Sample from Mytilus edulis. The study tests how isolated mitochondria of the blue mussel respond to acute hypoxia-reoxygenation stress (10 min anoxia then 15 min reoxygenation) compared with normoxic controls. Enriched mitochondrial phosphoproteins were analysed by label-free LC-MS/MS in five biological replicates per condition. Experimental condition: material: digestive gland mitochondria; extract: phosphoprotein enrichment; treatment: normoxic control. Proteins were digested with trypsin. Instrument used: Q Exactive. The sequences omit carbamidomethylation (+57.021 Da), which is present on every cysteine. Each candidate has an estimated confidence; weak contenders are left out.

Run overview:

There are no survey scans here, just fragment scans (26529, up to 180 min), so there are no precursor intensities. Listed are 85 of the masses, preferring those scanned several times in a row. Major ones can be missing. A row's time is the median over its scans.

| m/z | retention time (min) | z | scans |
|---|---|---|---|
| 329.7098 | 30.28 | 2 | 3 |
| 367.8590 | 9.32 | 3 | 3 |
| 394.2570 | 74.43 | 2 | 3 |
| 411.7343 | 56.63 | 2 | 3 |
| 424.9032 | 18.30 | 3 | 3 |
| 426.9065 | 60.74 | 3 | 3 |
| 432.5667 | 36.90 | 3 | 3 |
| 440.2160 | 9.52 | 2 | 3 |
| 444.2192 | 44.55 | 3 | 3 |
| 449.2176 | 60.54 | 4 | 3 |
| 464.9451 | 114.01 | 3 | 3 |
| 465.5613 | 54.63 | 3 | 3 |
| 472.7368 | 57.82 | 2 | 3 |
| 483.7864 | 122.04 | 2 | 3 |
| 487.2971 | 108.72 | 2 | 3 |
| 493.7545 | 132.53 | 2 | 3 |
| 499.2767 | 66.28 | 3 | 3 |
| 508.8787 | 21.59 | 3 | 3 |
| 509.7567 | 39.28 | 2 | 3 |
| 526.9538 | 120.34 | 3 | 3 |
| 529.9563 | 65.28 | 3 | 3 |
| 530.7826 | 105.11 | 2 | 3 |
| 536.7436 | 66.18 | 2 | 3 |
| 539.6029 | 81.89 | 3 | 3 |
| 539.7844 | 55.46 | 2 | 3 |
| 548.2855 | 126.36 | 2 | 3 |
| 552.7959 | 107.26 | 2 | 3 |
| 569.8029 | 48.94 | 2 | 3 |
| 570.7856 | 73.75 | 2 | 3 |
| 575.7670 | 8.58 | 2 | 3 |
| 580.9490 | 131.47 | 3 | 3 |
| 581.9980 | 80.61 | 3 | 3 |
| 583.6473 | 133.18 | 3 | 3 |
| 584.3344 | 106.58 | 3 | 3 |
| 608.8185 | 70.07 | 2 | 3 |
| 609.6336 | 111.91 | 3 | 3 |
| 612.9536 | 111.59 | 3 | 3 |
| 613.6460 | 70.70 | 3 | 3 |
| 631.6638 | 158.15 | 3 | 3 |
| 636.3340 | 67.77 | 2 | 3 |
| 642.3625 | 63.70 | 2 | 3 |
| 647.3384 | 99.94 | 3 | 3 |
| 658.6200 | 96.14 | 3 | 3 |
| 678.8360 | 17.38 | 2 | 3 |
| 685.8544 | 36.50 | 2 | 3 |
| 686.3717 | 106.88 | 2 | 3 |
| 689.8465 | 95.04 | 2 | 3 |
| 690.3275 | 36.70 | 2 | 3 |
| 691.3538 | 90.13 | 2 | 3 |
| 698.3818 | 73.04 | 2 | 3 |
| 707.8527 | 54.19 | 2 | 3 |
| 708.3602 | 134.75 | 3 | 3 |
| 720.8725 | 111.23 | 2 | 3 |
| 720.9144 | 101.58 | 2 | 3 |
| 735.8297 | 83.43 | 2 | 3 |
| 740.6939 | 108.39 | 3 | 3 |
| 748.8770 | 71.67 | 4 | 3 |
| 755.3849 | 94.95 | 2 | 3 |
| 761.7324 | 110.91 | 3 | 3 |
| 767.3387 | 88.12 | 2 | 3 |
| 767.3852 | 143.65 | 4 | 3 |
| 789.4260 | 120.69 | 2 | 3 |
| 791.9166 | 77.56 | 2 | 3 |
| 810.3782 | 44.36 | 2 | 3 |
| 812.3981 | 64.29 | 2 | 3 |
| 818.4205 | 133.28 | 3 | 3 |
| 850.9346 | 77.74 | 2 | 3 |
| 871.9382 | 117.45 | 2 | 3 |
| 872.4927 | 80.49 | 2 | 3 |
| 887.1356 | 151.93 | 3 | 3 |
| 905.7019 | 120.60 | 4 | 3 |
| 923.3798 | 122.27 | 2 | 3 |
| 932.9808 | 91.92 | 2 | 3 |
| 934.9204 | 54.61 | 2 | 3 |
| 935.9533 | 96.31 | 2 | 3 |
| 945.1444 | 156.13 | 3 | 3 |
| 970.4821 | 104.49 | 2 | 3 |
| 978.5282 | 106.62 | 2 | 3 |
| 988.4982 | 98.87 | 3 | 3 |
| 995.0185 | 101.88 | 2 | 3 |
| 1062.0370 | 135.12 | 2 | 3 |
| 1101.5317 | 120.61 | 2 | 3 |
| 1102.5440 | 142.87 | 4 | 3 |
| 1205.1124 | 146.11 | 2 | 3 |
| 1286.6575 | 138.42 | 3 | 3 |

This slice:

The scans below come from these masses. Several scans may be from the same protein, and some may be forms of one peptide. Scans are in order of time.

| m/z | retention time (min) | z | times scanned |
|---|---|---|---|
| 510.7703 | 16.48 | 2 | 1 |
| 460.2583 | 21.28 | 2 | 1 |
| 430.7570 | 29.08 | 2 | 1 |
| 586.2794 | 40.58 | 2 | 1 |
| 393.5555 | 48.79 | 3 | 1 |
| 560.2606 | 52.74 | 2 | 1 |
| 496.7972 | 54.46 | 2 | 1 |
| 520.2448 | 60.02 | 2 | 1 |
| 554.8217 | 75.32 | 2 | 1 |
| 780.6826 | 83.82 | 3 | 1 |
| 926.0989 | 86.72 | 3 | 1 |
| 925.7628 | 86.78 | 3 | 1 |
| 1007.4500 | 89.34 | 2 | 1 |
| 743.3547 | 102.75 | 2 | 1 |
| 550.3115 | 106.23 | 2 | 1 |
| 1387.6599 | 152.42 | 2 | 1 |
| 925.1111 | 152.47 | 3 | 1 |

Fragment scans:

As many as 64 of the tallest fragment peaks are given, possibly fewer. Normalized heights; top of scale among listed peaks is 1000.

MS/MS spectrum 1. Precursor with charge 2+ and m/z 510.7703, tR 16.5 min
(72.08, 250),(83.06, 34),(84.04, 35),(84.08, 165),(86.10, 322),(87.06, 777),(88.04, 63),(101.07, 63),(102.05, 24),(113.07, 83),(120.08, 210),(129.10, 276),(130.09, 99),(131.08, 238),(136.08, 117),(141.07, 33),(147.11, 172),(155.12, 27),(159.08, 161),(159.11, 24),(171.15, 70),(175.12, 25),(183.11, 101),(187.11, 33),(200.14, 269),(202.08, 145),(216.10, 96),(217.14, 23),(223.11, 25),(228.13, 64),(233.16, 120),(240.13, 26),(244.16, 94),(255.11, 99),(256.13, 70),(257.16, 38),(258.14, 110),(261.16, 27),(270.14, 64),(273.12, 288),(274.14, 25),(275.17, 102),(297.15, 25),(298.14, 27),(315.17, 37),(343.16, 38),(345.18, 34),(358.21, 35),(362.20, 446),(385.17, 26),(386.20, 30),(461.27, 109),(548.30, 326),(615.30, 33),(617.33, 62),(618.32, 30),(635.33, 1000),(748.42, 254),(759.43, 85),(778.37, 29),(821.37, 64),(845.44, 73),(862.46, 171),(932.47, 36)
Explained peaks: {"147.11": "y1 +K", "275.17": "y2 +Q", "362.20": "y3 +S", "461.27": "y4 +V", "548.30": "y5 +S", "635.33": "y6 +S", "748.42": "y7 +L", "862.46": "y8 +N", "159.08": "b2 +AS", "273.12": "b3 +N", "386.20": "b4 +L", "129.10": "y1-H2O", "130.09": "y1-NH3", "257.16": "y2-H2O", "258.14": "y2-NH3", "345.18": "y3-NH3", "617.33": "y6-H2O", "845.44": "y8-NH3", "932.47": "y9-NH3", "141.07": "b2-H2O", "255.11": "b3-H2O", "131.08": "a2", "358.21": "a4", "159.11": "SV-CO internal", "187.11": "SV internal", "200.14": "NL-CO internal", "202.08": "SN internal", "216.10": "SQ internal", "228.13": "NL internal", "256.13": "SSV-H2O internal", "274.14": "SSV internal", "297.15": "SNL-H2O internal", "315.17": "SNL internal", "72.08": "imm(V)", "84.04": "imm(Q-NH3)", "84.08": "imm(K-NH3)", "86.10": "imm(L/I)", "87.06": "imm(N)", "101.07": "imm(Q)"}
Interpretation: ASNLSSVSQK
Confidence: 99%
Source protein: SEC22 (MEDL_54080, A0A8S3UHH1)

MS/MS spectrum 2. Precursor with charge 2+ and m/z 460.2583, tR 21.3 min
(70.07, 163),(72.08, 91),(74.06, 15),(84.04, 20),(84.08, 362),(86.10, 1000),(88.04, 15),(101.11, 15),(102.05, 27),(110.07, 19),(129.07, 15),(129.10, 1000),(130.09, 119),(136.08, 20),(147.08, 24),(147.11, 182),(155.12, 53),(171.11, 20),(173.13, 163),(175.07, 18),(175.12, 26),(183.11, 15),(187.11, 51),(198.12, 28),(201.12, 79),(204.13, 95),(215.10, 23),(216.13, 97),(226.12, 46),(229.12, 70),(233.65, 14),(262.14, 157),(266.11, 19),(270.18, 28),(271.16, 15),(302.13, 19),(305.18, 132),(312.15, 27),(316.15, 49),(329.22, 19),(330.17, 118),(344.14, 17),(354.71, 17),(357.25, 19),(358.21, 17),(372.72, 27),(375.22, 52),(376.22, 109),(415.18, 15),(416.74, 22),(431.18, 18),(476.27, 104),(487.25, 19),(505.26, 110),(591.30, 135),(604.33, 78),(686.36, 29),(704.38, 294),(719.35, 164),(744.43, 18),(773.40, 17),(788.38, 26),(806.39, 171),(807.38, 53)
Explained peaks: {"147.11": "y1 +K", "262.14": "y2 +D", "375.22": "y3 +L", "476.27": "y4 +T", "591.30": "y5 +D", "704.38": "y6 +L", "416.74": "y7^2+ +K", "216.13": "b2 +SK", "329.22": "b3 +L", "773.40": "b7", "129.10": "y1-H2O", "130.09": "y1-NH3", "198.12": "b2-H2O", "312.15": "LDT-H2O internal", "330.17": "LDT internal", "74.06": "imm(T)", "84.08": "imm(K-NH3)", "86.10": "imm(L/I)", "88.04": "imm(D)", "101.11": "imm(K)"}
Interpretation: SKLDTLDK
Confidence: 99%
Source protein: VWFA domain-containing protein (MEDL_41568, A0A8S3T3Z8)

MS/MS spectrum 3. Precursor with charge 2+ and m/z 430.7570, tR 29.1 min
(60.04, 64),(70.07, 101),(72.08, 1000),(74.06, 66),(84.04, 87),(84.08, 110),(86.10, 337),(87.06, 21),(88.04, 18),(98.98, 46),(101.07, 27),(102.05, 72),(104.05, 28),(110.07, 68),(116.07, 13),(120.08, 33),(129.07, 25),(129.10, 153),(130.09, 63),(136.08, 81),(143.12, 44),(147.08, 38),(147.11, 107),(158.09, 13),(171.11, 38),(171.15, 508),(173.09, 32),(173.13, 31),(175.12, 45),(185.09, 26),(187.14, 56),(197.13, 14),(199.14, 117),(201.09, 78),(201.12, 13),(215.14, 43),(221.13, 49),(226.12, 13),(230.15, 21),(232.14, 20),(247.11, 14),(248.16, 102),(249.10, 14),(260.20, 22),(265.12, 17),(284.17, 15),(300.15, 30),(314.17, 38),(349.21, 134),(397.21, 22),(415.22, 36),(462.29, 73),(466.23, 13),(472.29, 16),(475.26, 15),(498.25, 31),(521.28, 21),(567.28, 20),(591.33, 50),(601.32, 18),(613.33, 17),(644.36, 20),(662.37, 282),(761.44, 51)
Explained peaks: {"147.11": "y1 +K", "248.16": "y2 +T", "349.21": "y3 +T", "462.29": "y4 +I", "591.33": "y5 +E", "662.37": "y6 +A", "761.44": "y7 +V", "199.14": "b2 +VV", "129.10": "y1-H2O", "130.09": "y1-NH3", "230.15": "y2-H2O", "644.36": "y6-H2O", "171.15": "a2", "143.12": "VA-CO internal", "171.11": "VA internal", "173.09": "AE-CO internal", "187.14": "IT-CO internal", "197.13": "IT-H2O internal", "201.09": "AE internal", "215.14": "IT internal", "300.15": "VAE internal", "314.17": "AEI internal", "415.22": "AEIT internal", "72.08": "imm(V)", "74.06": "imm(T)", "84.04": "imm(E-H2O)", "84.08": "imm(K-NH3)", "86.10": "imm(L/I)", "102.05": "imm(E)"}
Interpretation: VVAEITTK
Confidence: 99%
Source protein: VWFA domain-containing protein (MEDL_41568, A0A8S3T3Z8)

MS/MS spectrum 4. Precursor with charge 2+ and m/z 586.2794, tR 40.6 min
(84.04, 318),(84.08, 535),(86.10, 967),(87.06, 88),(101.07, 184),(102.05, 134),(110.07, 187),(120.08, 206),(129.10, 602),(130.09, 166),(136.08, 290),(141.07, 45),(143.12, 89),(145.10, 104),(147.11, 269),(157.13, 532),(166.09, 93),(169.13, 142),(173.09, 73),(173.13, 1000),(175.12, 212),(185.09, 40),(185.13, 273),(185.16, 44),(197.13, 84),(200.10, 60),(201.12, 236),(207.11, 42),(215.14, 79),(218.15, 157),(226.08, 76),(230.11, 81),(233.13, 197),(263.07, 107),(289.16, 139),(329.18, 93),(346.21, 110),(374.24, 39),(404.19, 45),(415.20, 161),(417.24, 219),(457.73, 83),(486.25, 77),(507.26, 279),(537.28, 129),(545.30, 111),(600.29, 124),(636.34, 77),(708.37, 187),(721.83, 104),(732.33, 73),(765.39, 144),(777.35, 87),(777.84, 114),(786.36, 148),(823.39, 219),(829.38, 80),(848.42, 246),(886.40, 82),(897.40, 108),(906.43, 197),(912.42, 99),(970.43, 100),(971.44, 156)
Explained peaks: {"147.11": "y1 +K", "218.15": "y2 +A", "346.21": "y3 +Q", "417.24": "y4 +A", "545.30": "y5 +Q", "708.37": "y6 +Y", "823.39": "y7 +D", "970.43": "y8 +M(+15.99)", "201.12": "b2 +SL", "129.10": "y1-H2O", "130.09": "y1-NH3", "329.18": "y3-NH3", "906.43": "y8-CH4SO", "173.13": "a2", "84.04": "imm(Q-NH3)", "84.08": "imm(K-NH3)", "86.10": "imm(L/I)", "101.07": "imm(Q)", "136.08": "imm(Y)", "971.44": "y8 iso1"}
Interpretation: SLM(+15.99)DYQAQAK with an M+1 precursor
Confidence: 99%
Source protein: SEC22 (MEDL_54080, A0A8S3UHH1)

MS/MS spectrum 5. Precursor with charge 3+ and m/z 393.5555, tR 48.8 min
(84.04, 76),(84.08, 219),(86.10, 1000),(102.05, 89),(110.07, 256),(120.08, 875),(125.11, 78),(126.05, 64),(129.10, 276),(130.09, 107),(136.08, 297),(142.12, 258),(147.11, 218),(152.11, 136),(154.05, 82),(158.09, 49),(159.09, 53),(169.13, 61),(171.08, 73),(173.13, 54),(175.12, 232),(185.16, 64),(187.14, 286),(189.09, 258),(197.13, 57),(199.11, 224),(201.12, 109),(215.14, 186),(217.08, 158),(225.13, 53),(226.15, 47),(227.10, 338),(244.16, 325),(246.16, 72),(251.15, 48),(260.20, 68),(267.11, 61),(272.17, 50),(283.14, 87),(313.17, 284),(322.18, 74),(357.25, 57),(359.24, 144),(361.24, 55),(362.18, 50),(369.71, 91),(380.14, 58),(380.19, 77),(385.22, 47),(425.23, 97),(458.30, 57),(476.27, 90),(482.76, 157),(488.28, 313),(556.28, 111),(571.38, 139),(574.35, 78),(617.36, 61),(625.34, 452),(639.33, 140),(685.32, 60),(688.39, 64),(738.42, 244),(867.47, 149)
Explained peaks: {"175.12": "y1 +R", "246.16": "y2 +A", "359.24": "y3 +I", "488.28": "y4 +E", "625.34": "y5 +H", "313.17": "y5^2+", "738.42": "y6 +I", "369.71": "y6^2+", "867.47": "y7 +E", "482.76": "y8^2+ +P", "322.18": "y8^3+", "215.14": "b2 +LT", "158.09": "y1-NH3", "425.23": "y7-H2O^2+", "197.13": "b2-H2O", "187.14": "a2", "362.18": "EIH-H2O internal", "380.19": "EIH internal", "84.04": "imm(E-H2O)", "86.10": "imm(L/I)", "102.05": "imm(E)", "110.07": "imm(H)"}
Interpretation: LTPEIHEIAR
Confidence: 99%
Source protein: Acetyl-CoA hydrolase/transferase N-terminal domain-containing protein (MEDL_43180, A0A8S3T9Y1)

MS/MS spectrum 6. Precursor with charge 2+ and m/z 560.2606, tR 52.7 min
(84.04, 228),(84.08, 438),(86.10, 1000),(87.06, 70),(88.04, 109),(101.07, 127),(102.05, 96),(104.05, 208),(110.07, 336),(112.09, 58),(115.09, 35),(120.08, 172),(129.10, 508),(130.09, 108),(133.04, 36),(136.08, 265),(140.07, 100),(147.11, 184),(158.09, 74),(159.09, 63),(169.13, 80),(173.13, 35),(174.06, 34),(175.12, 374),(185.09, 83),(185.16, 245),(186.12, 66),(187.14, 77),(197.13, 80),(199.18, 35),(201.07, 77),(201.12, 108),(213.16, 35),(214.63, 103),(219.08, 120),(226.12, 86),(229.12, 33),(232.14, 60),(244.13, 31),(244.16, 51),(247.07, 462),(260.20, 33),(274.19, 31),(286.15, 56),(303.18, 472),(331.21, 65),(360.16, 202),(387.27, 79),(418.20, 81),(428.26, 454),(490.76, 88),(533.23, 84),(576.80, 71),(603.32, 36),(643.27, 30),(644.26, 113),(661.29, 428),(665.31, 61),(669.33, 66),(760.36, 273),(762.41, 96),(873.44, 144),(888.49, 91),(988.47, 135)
Explained peaks: {"175.12": "y1 +R", "303.18": "y2 +Q", "418.20": "y3 +D", "533.23": "y4 +D", "661.29": "y5 +Q", "760.36": "y6 +V", "873.44": "y7 +L", "988.47": "y8 +D", "247.07": "b2 +MD", "360.16": "b3 +L", "158.09": "y1-NH3", "286.15": "y2-NH3", "643.27": "y5-H2O", "644.26": "y5-NH3", "219.08": "a2", "185.16": "LV-CO internal", "201.12": "DL-CO internal", "213.16": "LV internal", "229.12": "DL internal", "84.04": "imm(Q-NH3)", "86.10": "imm(L/I)", "88.04": "imm(D)", "101.07": "imm(Q)", "104.05": "imm(M)", "112.09": "imm(R-NH3)"}
Interpretation: MDLVQDDQR
Confidence: 99%
Source protein: RRAGA_B (MEDL_6535, A0A8S3QB77)

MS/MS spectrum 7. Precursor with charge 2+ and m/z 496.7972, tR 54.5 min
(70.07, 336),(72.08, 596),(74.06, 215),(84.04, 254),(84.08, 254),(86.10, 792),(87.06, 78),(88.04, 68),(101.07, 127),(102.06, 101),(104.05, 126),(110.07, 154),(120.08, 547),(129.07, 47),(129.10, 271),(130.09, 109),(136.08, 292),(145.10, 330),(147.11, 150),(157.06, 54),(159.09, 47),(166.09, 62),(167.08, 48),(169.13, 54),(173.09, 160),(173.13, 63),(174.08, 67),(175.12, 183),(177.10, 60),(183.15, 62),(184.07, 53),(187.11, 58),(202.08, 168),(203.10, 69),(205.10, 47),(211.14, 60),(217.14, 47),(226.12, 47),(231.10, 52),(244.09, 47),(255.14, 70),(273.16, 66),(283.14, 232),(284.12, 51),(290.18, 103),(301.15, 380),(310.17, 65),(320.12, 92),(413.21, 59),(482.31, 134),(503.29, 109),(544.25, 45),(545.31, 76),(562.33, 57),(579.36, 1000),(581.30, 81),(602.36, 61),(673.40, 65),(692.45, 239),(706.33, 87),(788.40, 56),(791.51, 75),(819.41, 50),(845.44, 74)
Explained peaks: {"175.12": "y1 +R", "482.31": "y4 +PPI", "579.36": "y5 +P", "290.18": "y5^2+", "692.45": "y6 +I", "791.51": "y7 +V", "202.08": "b2 +NS", "301.15": "b3 +V", "562.33": "y5-NH3", "184.07": "b2-H2O", "283.14": "b3-H2O", "284.12": "b3-NH3", "87.06": "a1", "174.08": "a2", "273.16": "a3", "183.15": "IP-CO internal", "187.11": "SV internal", "211.14": "IP internal", "70.07": "imm(P)", "72.08": "imm(V)", "86.10": "imm(L/I)"}
Interpretation: NSVIPPPIR
Confidence: 99%
Source protein: VWFA domain-containing protein (MEDL_41568, A0A8S3T3Z8)

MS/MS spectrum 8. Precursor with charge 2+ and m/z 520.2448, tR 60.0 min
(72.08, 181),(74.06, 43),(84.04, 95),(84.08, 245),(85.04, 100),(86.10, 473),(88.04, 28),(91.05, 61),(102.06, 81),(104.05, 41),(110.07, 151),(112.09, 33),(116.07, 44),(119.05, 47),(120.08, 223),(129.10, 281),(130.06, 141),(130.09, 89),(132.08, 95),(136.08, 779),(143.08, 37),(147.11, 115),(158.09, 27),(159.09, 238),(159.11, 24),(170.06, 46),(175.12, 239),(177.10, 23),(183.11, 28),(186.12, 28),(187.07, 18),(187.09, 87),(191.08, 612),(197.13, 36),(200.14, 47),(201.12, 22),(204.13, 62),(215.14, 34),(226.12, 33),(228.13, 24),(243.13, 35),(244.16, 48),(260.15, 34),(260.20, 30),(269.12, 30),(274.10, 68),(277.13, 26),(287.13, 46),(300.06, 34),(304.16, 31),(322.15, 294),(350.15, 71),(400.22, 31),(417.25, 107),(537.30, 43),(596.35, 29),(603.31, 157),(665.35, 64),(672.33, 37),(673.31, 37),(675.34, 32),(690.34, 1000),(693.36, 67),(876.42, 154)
Explained peaks: {"175.12": "y1 +R", "304.16": "y2 +E", "417.25": "y3 +L", "603.31": "y5 +GE", "690.34": "y6 +S", "876.42": "y7 +W", "350.15": "b2 +YW", "158.09": "y1-NH3", "287.13": "y2-NH3", "400.22": "y3-NH3", "672.33": "y6-H2O", "673.31": "y6-NH3", "322.15": "a2", "187.07": "GE internal", "215.14": "EL-CO internal", "243.13": "EL internal", "84.04": "imm(E-H2O)", "86.10": "imm(L/I)", "102.06": "imm(E)", "112.09": "imm(R-NH3)", "136.08": "imm(Y)", "159.09": "imm(W)"}
Interpretation: YWSGELER
Confidence: 99%
Source protein: RAB24 (MEDL_37795, A0A8S3T218)

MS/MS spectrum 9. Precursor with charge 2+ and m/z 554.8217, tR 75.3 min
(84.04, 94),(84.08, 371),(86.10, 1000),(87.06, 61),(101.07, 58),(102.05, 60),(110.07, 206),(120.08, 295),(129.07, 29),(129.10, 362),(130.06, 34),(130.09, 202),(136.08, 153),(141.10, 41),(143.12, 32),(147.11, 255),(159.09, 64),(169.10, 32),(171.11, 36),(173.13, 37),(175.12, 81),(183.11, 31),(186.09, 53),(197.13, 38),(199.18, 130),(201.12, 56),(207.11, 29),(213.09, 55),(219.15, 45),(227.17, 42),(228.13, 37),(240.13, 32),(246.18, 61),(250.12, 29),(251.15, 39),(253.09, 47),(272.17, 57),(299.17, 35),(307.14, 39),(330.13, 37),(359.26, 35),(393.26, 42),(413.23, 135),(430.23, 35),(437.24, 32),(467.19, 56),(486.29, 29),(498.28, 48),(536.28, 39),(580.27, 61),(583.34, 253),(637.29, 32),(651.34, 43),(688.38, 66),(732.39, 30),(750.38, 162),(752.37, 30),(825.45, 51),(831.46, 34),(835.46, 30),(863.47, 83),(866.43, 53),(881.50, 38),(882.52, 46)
Explained peaks: {"147.11": "y1 +K", "246.18": "y2 +V", "359.26": "y3 +L", "688.38": "y6 +DVD", "413.23": "y7^2+ +H", "498.28": "y9^2+ +GL", "171.11": "b2 +LG", "536.28": "b5 +LHD", "750.38": "b7 +VD", "129.10": "y1-H2O", "130.09": "y1-NH3", "143.12": "a2", "251.15": "LH internal", "253.09": "HD internal", "330.13": "DVD internal", "467.19": "HDVD internal", "84.08": "imm(K-NH3)", "86.10": "imm(L/I)", "110.07": "imm(H)"}
Interpretation: LGLHDVDLVK
Confidence: 99%
Source protein: UspA domain-containing protein (MEDL_8814, A0A8S3QCG3)

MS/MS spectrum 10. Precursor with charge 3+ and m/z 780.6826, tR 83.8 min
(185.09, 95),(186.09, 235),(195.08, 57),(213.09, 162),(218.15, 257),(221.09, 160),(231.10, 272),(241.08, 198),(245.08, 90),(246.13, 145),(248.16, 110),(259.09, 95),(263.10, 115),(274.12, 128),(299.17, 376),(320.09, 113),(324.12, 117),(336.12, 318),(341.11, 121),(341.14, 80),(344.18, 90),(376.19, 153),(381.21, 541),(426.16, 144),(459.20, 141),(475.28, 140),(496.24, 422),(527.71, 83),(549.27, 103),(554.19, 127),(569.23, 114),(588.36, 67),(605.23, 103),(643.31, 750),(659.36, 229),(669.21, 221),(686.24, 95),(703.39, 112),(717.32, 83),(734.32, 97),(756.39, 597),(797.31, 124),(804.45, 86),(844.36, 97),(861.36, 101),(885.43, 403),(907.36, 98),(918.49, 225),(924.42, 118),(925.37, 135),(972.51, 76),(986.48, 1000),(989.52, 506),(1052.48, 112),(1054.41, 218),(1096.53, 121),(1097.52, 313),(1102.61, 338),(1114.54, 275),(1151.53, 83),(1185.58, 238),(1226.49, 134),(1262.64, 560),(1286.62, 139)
Explained peaks: {"218.15": "y2 +AK", "381.21": "y3 +Y", "496.24": "y4 +D", "643.31": "y5 +F", "756.39": "y6 +I", "885.43": "y7 +E", "986.48": "y8 +T", "1114.54": "y9 +Q", "1185.58": "y10 +A", "1286.62": "y11 +T", "221.09": "b2 +YG", "336.12": "b3 +D", "554.19": "b5 +M(+15.99)A", "669.21": "b6 +D", "797.31": "b7 +K", "925.37": "b8 +Q", "1054.41": "b9 +E", "527.71": "b9^2+", "1226.49": "b11 +TA", "1096.53": "y9-H2O", "1097.52": "y9-NH3", "907.36": "b8-H2O", "569.23": "b10-H2O^2+", "213.09": "ET-H2O internal", "231.10": "ET internal", "263.10": "FD internal", "320.09": "GDM(+15.99) internal", "344.18": "TEI internal", "376.19": "IFD internal", "426.16": "FDY internal"}
Interpretation: YGDM(+15.99)ADKQETAQTEIFDYAK
Confidence: 99%
Source protein: VWFA domain-containing protein (MEDL_41568, A0A8S3T3Z8)

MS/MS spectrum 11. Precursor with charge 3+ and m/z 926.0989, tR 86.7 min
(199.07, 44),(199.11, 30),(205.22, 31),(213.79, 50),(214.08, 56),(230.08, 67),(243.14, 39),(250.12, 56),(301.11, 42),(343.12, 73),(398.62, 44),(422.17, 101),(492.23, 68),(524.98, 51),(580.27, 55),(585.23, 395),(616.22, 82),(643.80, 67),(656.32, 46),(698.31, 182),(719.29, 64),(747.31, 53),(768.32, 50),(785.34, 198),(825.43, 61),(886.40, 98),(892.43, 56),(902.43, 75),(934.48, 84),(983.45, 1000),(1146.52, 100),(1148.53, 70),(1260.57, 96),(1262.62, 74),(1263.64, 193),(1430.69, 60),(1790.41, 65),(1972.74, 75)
Explained peaks: {"422.17": "y3 +CDK", "585.23": "y4 +Y", "698.31": "y5 +I", "785.34": "y6 +S", "886.40": "y7 +T", "983.45": "y8 +P", "492.23": "y8^2+", "1146.52": "y9 +Y", "1260.57": "y10 +N", "1430.69": "y12 +GL", "747.31": "b8", "768.32": "y6-NH3", "892.43": "y15-H2O^2+", "214.08": "b3-H2O", "343.12": "b4-H2O", "616.22": "b7-H2O", "243.14": "NK internal", "301.11": "NEG internal"}
Interpretation: SGSEGSEILNKNEGLNYPTSIYCDK with an M+1 precursor
Confidence: 85%
Source protein: Uncharacterized protein (MEDL_6485, A0A8S3Q6Z5)

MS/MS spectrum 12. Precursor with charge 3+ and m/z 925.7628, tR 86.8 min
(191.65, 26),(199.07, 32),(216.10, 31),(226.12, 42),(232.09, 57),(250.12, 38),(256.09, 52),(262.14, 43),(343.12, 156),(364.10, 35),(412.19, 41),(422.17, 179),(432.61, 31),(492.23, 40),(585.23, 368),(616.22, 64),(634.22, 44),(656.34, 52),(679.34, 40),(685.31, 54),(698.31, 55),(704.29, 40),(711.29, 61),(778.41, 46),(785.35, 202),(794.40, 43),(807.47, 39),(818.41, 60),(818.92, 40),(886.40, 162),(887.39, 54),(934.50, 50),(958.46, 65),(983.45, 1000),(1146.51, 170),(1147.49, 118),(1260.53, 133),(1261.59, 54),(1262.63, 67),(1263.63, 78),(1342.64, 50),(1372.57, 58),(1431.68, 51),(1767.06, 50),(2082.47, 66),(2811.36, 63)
Explained peaks: {"262.14": "y2 +DK", "422.17": "y3 +C", "585.23": "y4 +Y", "698.31": "y5 +I", "785.35": "y6 +S", "886.40": "y7 +T", "983.45": "y8 +P", "492.23": "y8^2+", "1146.51": "y9 +Y", "232.09": "b3 +SGS", "634.22": "b7", "616.22": "b7-H2O"}
Interpretation: SGSEGSEILNKNEGLNYPTSIYCDK
Confidence: 99%
Source protein: Uncharacterized protein (MEDL_6485, A0A8S3Q6Z5)

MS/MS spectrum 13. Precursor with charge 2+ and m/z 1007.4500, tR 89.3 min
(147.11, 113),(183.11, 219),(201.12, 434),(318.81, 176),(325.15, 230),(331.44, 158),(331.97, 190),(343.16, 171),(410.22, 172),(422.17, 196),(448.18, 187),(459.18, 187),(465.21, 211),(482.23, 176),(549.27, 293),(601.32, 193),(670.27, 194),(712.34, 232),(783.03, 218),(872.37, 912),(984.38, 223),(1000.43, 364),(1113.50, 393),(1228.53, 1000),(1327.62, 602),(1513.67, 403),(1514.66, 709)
Explained peaks: {"147.11": "y1 +K", "549.27": "y4 +CLE", "712.34": "y5 +Y", "872.37": "y6 +C", "1000.43": "y7 +Q", "1113.50": "y8 +L", "1228.53": "y9 +D", "1327.62": "y10 +V", "1513.67": "y12 +GE", "343.16": "b3 +EVN", "325.15": "b3-H2O", "670.27": "b7-NH3", "201.12": "a2", "1514.66": "y12 iso1"}
Interpretation: EVNGTGEVDLQCYCLEK
Confidence: 99%
Source protein: VWFA domain-containing protein (MEDL_41568, A0A8S3T3Z8)

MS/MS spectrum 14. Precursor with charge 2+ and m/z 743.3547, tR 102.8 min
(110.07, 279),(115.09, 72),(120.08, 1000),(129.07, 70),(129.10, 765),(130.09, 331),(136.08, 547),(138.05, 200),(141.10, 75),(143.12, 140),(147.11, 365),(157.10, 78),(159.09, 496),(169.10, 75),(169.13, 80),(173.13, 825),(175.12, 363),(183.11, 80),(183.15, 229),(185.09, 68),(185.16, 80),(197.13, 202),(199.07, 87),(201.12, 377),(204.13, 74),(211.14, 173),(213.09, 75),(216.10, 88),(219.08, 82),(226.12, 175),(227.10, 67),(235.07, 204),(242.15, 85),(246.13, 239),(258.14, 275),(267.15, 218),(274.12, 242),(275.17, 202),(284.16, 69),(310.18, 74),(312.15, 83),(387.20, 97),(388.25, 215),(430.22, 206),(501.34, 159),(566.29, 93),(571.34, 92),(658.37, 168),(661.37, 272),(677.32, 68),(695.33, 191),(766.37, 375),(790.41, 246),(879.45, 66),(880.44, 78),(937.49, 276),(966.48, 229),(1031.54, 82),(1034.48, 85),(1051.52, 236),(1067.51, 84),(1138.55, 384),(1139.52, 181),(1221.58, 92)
Explained peaks: {"147.11": "y1 +K", "275.17": "y2 +Q", "388.25": "y3 +L", "501.34": "y4 +L", "661.37": "y5 +C", "790.41": "y6 +E", "937.49": "y7 +F", "1051.52": "y8 +N", "1138.55": "y9 +S", "201.12": "b2 +SL", "129.10": "y1-H2O", "130.09": "y1-NH3", "258.14": "y2-NH3", "387.20": "y6-NH3^2+", "1034.48": "y8-NH3", "183.11": "b2-H2O", "284.16": "b3-CH4SO", "173.13": "a2", "235.07": "M(+15.99)S internal", "242.15": "LQ internal", "246.13": "CL-CO internal", "274.12": "CL internal", "120.08": "imm(F)"}
Interpretation: SLM(+15.99)SNFECLLQK
Confidence: 99%
Source protein: VWFA domain-containing protein (MEDL_41568, A0A8S3T3Z8)

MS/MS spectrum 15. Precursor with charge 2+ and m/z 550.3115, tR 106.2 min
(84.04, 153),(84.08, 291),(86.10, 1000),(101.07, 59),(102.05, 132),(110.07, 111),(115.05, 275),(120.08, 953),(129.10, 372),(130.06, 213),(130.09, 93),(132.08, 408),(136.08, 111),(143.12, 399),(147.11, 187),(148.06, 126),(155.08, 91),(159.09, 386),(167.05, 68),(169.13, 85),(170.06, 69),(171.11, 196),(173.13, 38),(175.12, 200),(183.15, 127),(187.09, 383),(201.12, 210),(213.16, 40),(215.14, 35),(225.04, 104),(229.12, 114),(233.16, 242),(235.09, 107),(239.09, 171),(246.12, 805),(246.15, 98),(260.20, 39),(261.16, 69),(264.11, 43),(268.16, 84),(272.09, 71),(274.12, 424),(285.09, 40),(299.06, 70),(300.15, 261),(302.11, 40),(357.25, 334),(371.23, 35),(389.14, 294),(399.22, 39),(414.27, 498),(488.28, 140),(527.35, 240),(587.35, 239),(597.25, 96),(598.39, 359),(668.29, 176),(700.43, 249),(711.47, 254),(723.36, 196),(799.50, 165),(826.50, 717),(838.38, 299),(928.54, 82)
Explained peaks: {"147.11": "y1 +K", "260.20": "y2 +L", "357.25": "y3 +P", "414.27": "y4 +G", "527.35": "y5 +L", "598.39": "y6 +A", "711.47": "y7 +I", "826.50": "y8 +D", "274.12": "b2 +SW", "389.14": "b3 +D", "129.10": "y1-H2O", "130.09": "y1-NH3", "246.12": "a2", "155.08": "GP internal", "201.12": "DI-CO internal", "229.12": "DI internal", "268.16": "LGP internal", "302.11": "WD internal", "84.08": "imm(K-NH3)", "86.10": "imm(L/I)", "159.09": "imm(W)"}
Interpretation: SWDIALGPLK
Confidence: 99%
Source protein: ER membrane protein complex subunit 4 (MEDL_14068, A0A8S3QWU9)
Probably co-isolated: GIEVLVLEAR (2+, m/z 549.83): b2 171.11, y1 175.12, y2 246.15, b3 300.15, b4 399.22, y4 488.28, y5 587.35, y6 700.43, y7 799.50, y8 928.54

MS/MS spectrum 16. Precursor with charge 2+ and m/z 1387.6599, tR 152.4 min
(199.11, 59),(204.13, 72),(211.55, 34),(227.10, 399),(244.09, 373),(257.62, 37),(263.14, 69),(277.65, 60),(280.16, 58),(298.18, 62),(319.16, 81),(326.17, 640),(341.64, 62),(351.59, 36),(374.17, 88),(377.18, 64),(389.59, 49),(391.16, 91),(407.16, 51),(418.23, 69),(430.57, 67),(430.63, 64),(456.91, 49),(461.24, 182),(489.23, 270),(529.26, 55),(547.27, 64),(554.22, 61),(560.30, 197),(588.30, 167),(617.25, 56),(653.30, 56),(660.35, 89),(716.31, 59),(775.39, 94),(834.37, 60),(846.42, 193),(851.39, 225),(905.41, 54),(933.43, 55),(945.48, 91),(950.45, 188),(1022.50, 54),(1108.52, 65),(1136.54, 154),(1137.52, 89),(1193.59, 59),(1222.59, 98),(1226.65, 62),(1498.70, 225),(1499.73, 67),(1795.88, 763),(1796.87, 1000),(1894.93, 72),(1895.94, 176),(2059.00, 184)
Explained peaks: {"204.13": "y2 +GK", "319.16": "y3 +D", "418.23": "y4 +V", "547.27": "y5 +E", "660.35": "y6 +I", "775.39": "y7 +D", "846.42": "y8 +A", "945.48": "y9 +V", "1222.59": "y11 +NY", "1498.70": "y13 +FE", "1795.88": "y16 +PTV", "1894.93": "y17 +V", "244.09": "b2 +DQ", "391.16": "b3 +F", "617.25": "b5 +PE", "716.31": "b6 +V", "529.26": "y5-H2O", "298.18": "VPT internal", "326.17": "PEV internal", "374.17": "FPE internal", "377.18": "NYV internal", "407.16": "ENY internal", "461.24": "YVPT internal", "489.23": "PEVY internal", "554.22": "FENY internal", "588.30": "PEVYV internal", "1796.87": "y16 iso1", "1895.94": "y17 iso1"}
Interpretation: DQFPEVYVPTVFENYVADIEVDGK with an M+1 precursor
Confidence: 50%
Source protein: RHOA (MEDL_52839, A0A8S3U317), if the peptide is right

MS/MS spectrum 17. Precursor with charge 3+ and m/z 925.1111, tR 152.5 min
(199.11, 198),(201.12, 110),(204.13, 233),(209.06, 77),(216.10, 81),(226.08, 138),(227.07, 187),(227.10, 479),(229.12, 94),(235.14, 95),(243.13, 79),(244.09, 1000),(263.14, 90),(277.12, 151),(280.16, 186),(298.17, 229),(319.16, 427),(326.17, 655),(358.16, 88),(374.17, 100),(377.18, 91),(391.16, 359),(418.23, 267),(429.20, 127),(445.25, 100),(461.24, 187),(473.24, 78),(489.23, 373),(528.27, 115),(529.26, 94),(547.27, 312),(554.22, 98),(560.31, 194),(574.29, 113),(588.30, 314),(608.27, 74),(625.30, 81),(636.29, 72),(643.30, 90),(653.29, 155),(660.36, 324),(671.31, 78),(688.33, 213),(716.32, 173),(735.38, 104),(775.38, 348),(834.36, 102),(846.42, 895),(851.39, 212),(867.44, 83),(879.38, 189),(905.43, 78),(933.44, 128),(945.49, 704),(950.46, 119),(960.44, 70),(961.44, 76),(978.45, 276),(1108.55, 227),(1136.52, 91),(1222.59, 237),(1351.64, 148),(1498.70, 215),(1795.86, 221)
Explained peaks: {"204.13": "y2 +GK", "319.16": "y3 +D", "418.23": "y4 +V", "547.27": "y5 +E", "660.36": "y6 +I", "775.38": "y7 +D", "846.42": "y8 +A", "945.49": "y9 +V", "1108.55": "y10 +Y", "1222.59": "y11 +N", "1351.64": "y12 +E", "1498.70": "y13 +F", "1795.86": "y16 +PTV", "244.09": "b2 +DQ", "391.16": "b3 +F", "716.32": "b6 +PEV", "879.38": "b7 +Y", "978.45": "b8 +V", "529.26": "y5-H2O", "226.08": "b2-H2O", "227.07": "b2-NH3", "960.44": "b8-H2O", "961.44": "b8-NH3", "216.10": "a2", "688.33": "a6", "851.39": "a7", "950.46": "a8", "199.11": "PT internal", "201.12": "TV internal", "227.10": "PE internal", "229.12": "EV internal", "235.14": "VY-CO internal", "243.13": "IE internal", "263.14": "VY internal", "277.12": "FE internal", "280.16": "VPT-H2O internal", "298.17": "VPT internal", "326.17": "PEV internal", "358.16": "DIE internal", "374.17": "FPE internal", "377.18": "NYV internal", "429.20": "ADIE internal", "473.24": "FPEV internal", "489.23": "PEVY internal", "554.22": "FENY internal", "588.30": "PEVYV internal"}
Interpretation: DQFPEVYVPTVFENYVADIEVDGK
Confidence: 99%
Source protein: RHOA (MEDL_52839, A0A8S3U317)

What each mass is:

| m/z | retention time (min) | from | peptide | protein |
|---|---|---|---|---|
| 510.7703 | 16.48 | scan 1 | ASNLSSVSQK | SEC22 (A0A8S3UHH1) |
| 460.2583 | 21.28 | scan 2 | SKLDTLDK | VWFA domain-containing protein (A0A8S3T3Z8) |
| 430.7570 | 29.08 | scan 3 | VVAEITTK | VWFA domain-containing protein (A0A8S3T3Z8) |
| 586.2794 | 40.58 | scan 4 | SLM(+15.99)DYQAQAK with an M+1 precursor | SEC22 (A0A8S3UHH1) |
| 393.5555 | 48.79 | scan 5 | LTPEIHEIAR | Acetyl-CoA hydrolase/transferase N-terminal domain-containing protein (A0A8S3T9Y1) |
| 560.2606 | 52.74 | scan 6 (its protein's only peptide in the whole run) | MDLVQDDQR | RRAGA_B (A0A8S3QB77) (rests on one peptide) |
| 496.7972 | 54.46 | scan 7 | NSVIPPPIR | VWFA domain-containing protein (A0A8S3T3Z8) |
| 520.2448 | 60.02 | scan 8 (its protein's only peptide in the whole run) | YWSGELER | RAB24 (A0A8S3T218) (rests on one peptide) |
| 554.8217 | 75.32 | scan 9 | LGLHDVDLVK | UspA domain-containing protein (A0A8S3QCG3) |
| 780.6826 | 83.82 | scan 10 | YGDM(+15.99)ADKQETAQTEIFDYAK | VWFA domain-containing protein (A0A8S3T3Z8) |
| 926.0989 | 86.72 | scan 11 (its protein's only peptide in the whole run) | SGSEGSEILNKNEGLNYPTSIYCDK with an M+1 precursor | Uncharacterized protein (A0A8S3Q6Z5) (rests on one peptide) |
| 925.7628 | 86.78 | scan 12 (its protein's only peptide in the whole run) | SGSEGSEILNKNEGLNYPTSIYCDK | Uncharacterized protein (A0A8S3Q6Z5) (rests on one peptide) |
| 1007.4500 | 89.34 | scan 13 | EVNGTGEVDLQCYCLEK | VWFA domain-containing protein (A0A8S3T3Z8) |
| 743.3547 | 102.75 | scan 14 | SLM(+15.99)SNFECLLQK | VWFA domain-containing protein (A0A8S3T3Z8) |
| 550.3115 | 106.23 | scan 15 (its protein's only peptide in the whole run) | SWDIALGPLK | ER membrane protein complex subunit 4 (A0A8S3QWU9) (rests on one peptide) |
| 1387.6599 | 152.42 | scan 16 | DQFPEVYVPTVFENYVADIEVDGK with an M+1 precursor (only a guess) | RHOA (A0A8S3U317), if the peptide is right |
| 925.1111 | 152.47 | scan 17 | DQFPEVYVPTVFENYVADIEVDGK | RHOA (A0A8S3U317) |

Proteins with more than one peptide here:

- Scans 1 and 4: 2 peptides of SEC22 (MEDL_54080, A0A8S3UHH1). These scans cover residues 26-35 and 169-178 of its 216 residues.
- Scans 2, 3, 7, 10, 13 and 14: 6 peptides of VWFA domain-containing protein (MEDL_41568, A0A8S3T3Z8). These scans cover residues 172-197, 203-210, 293-300 and 589-620 of its 717 residues.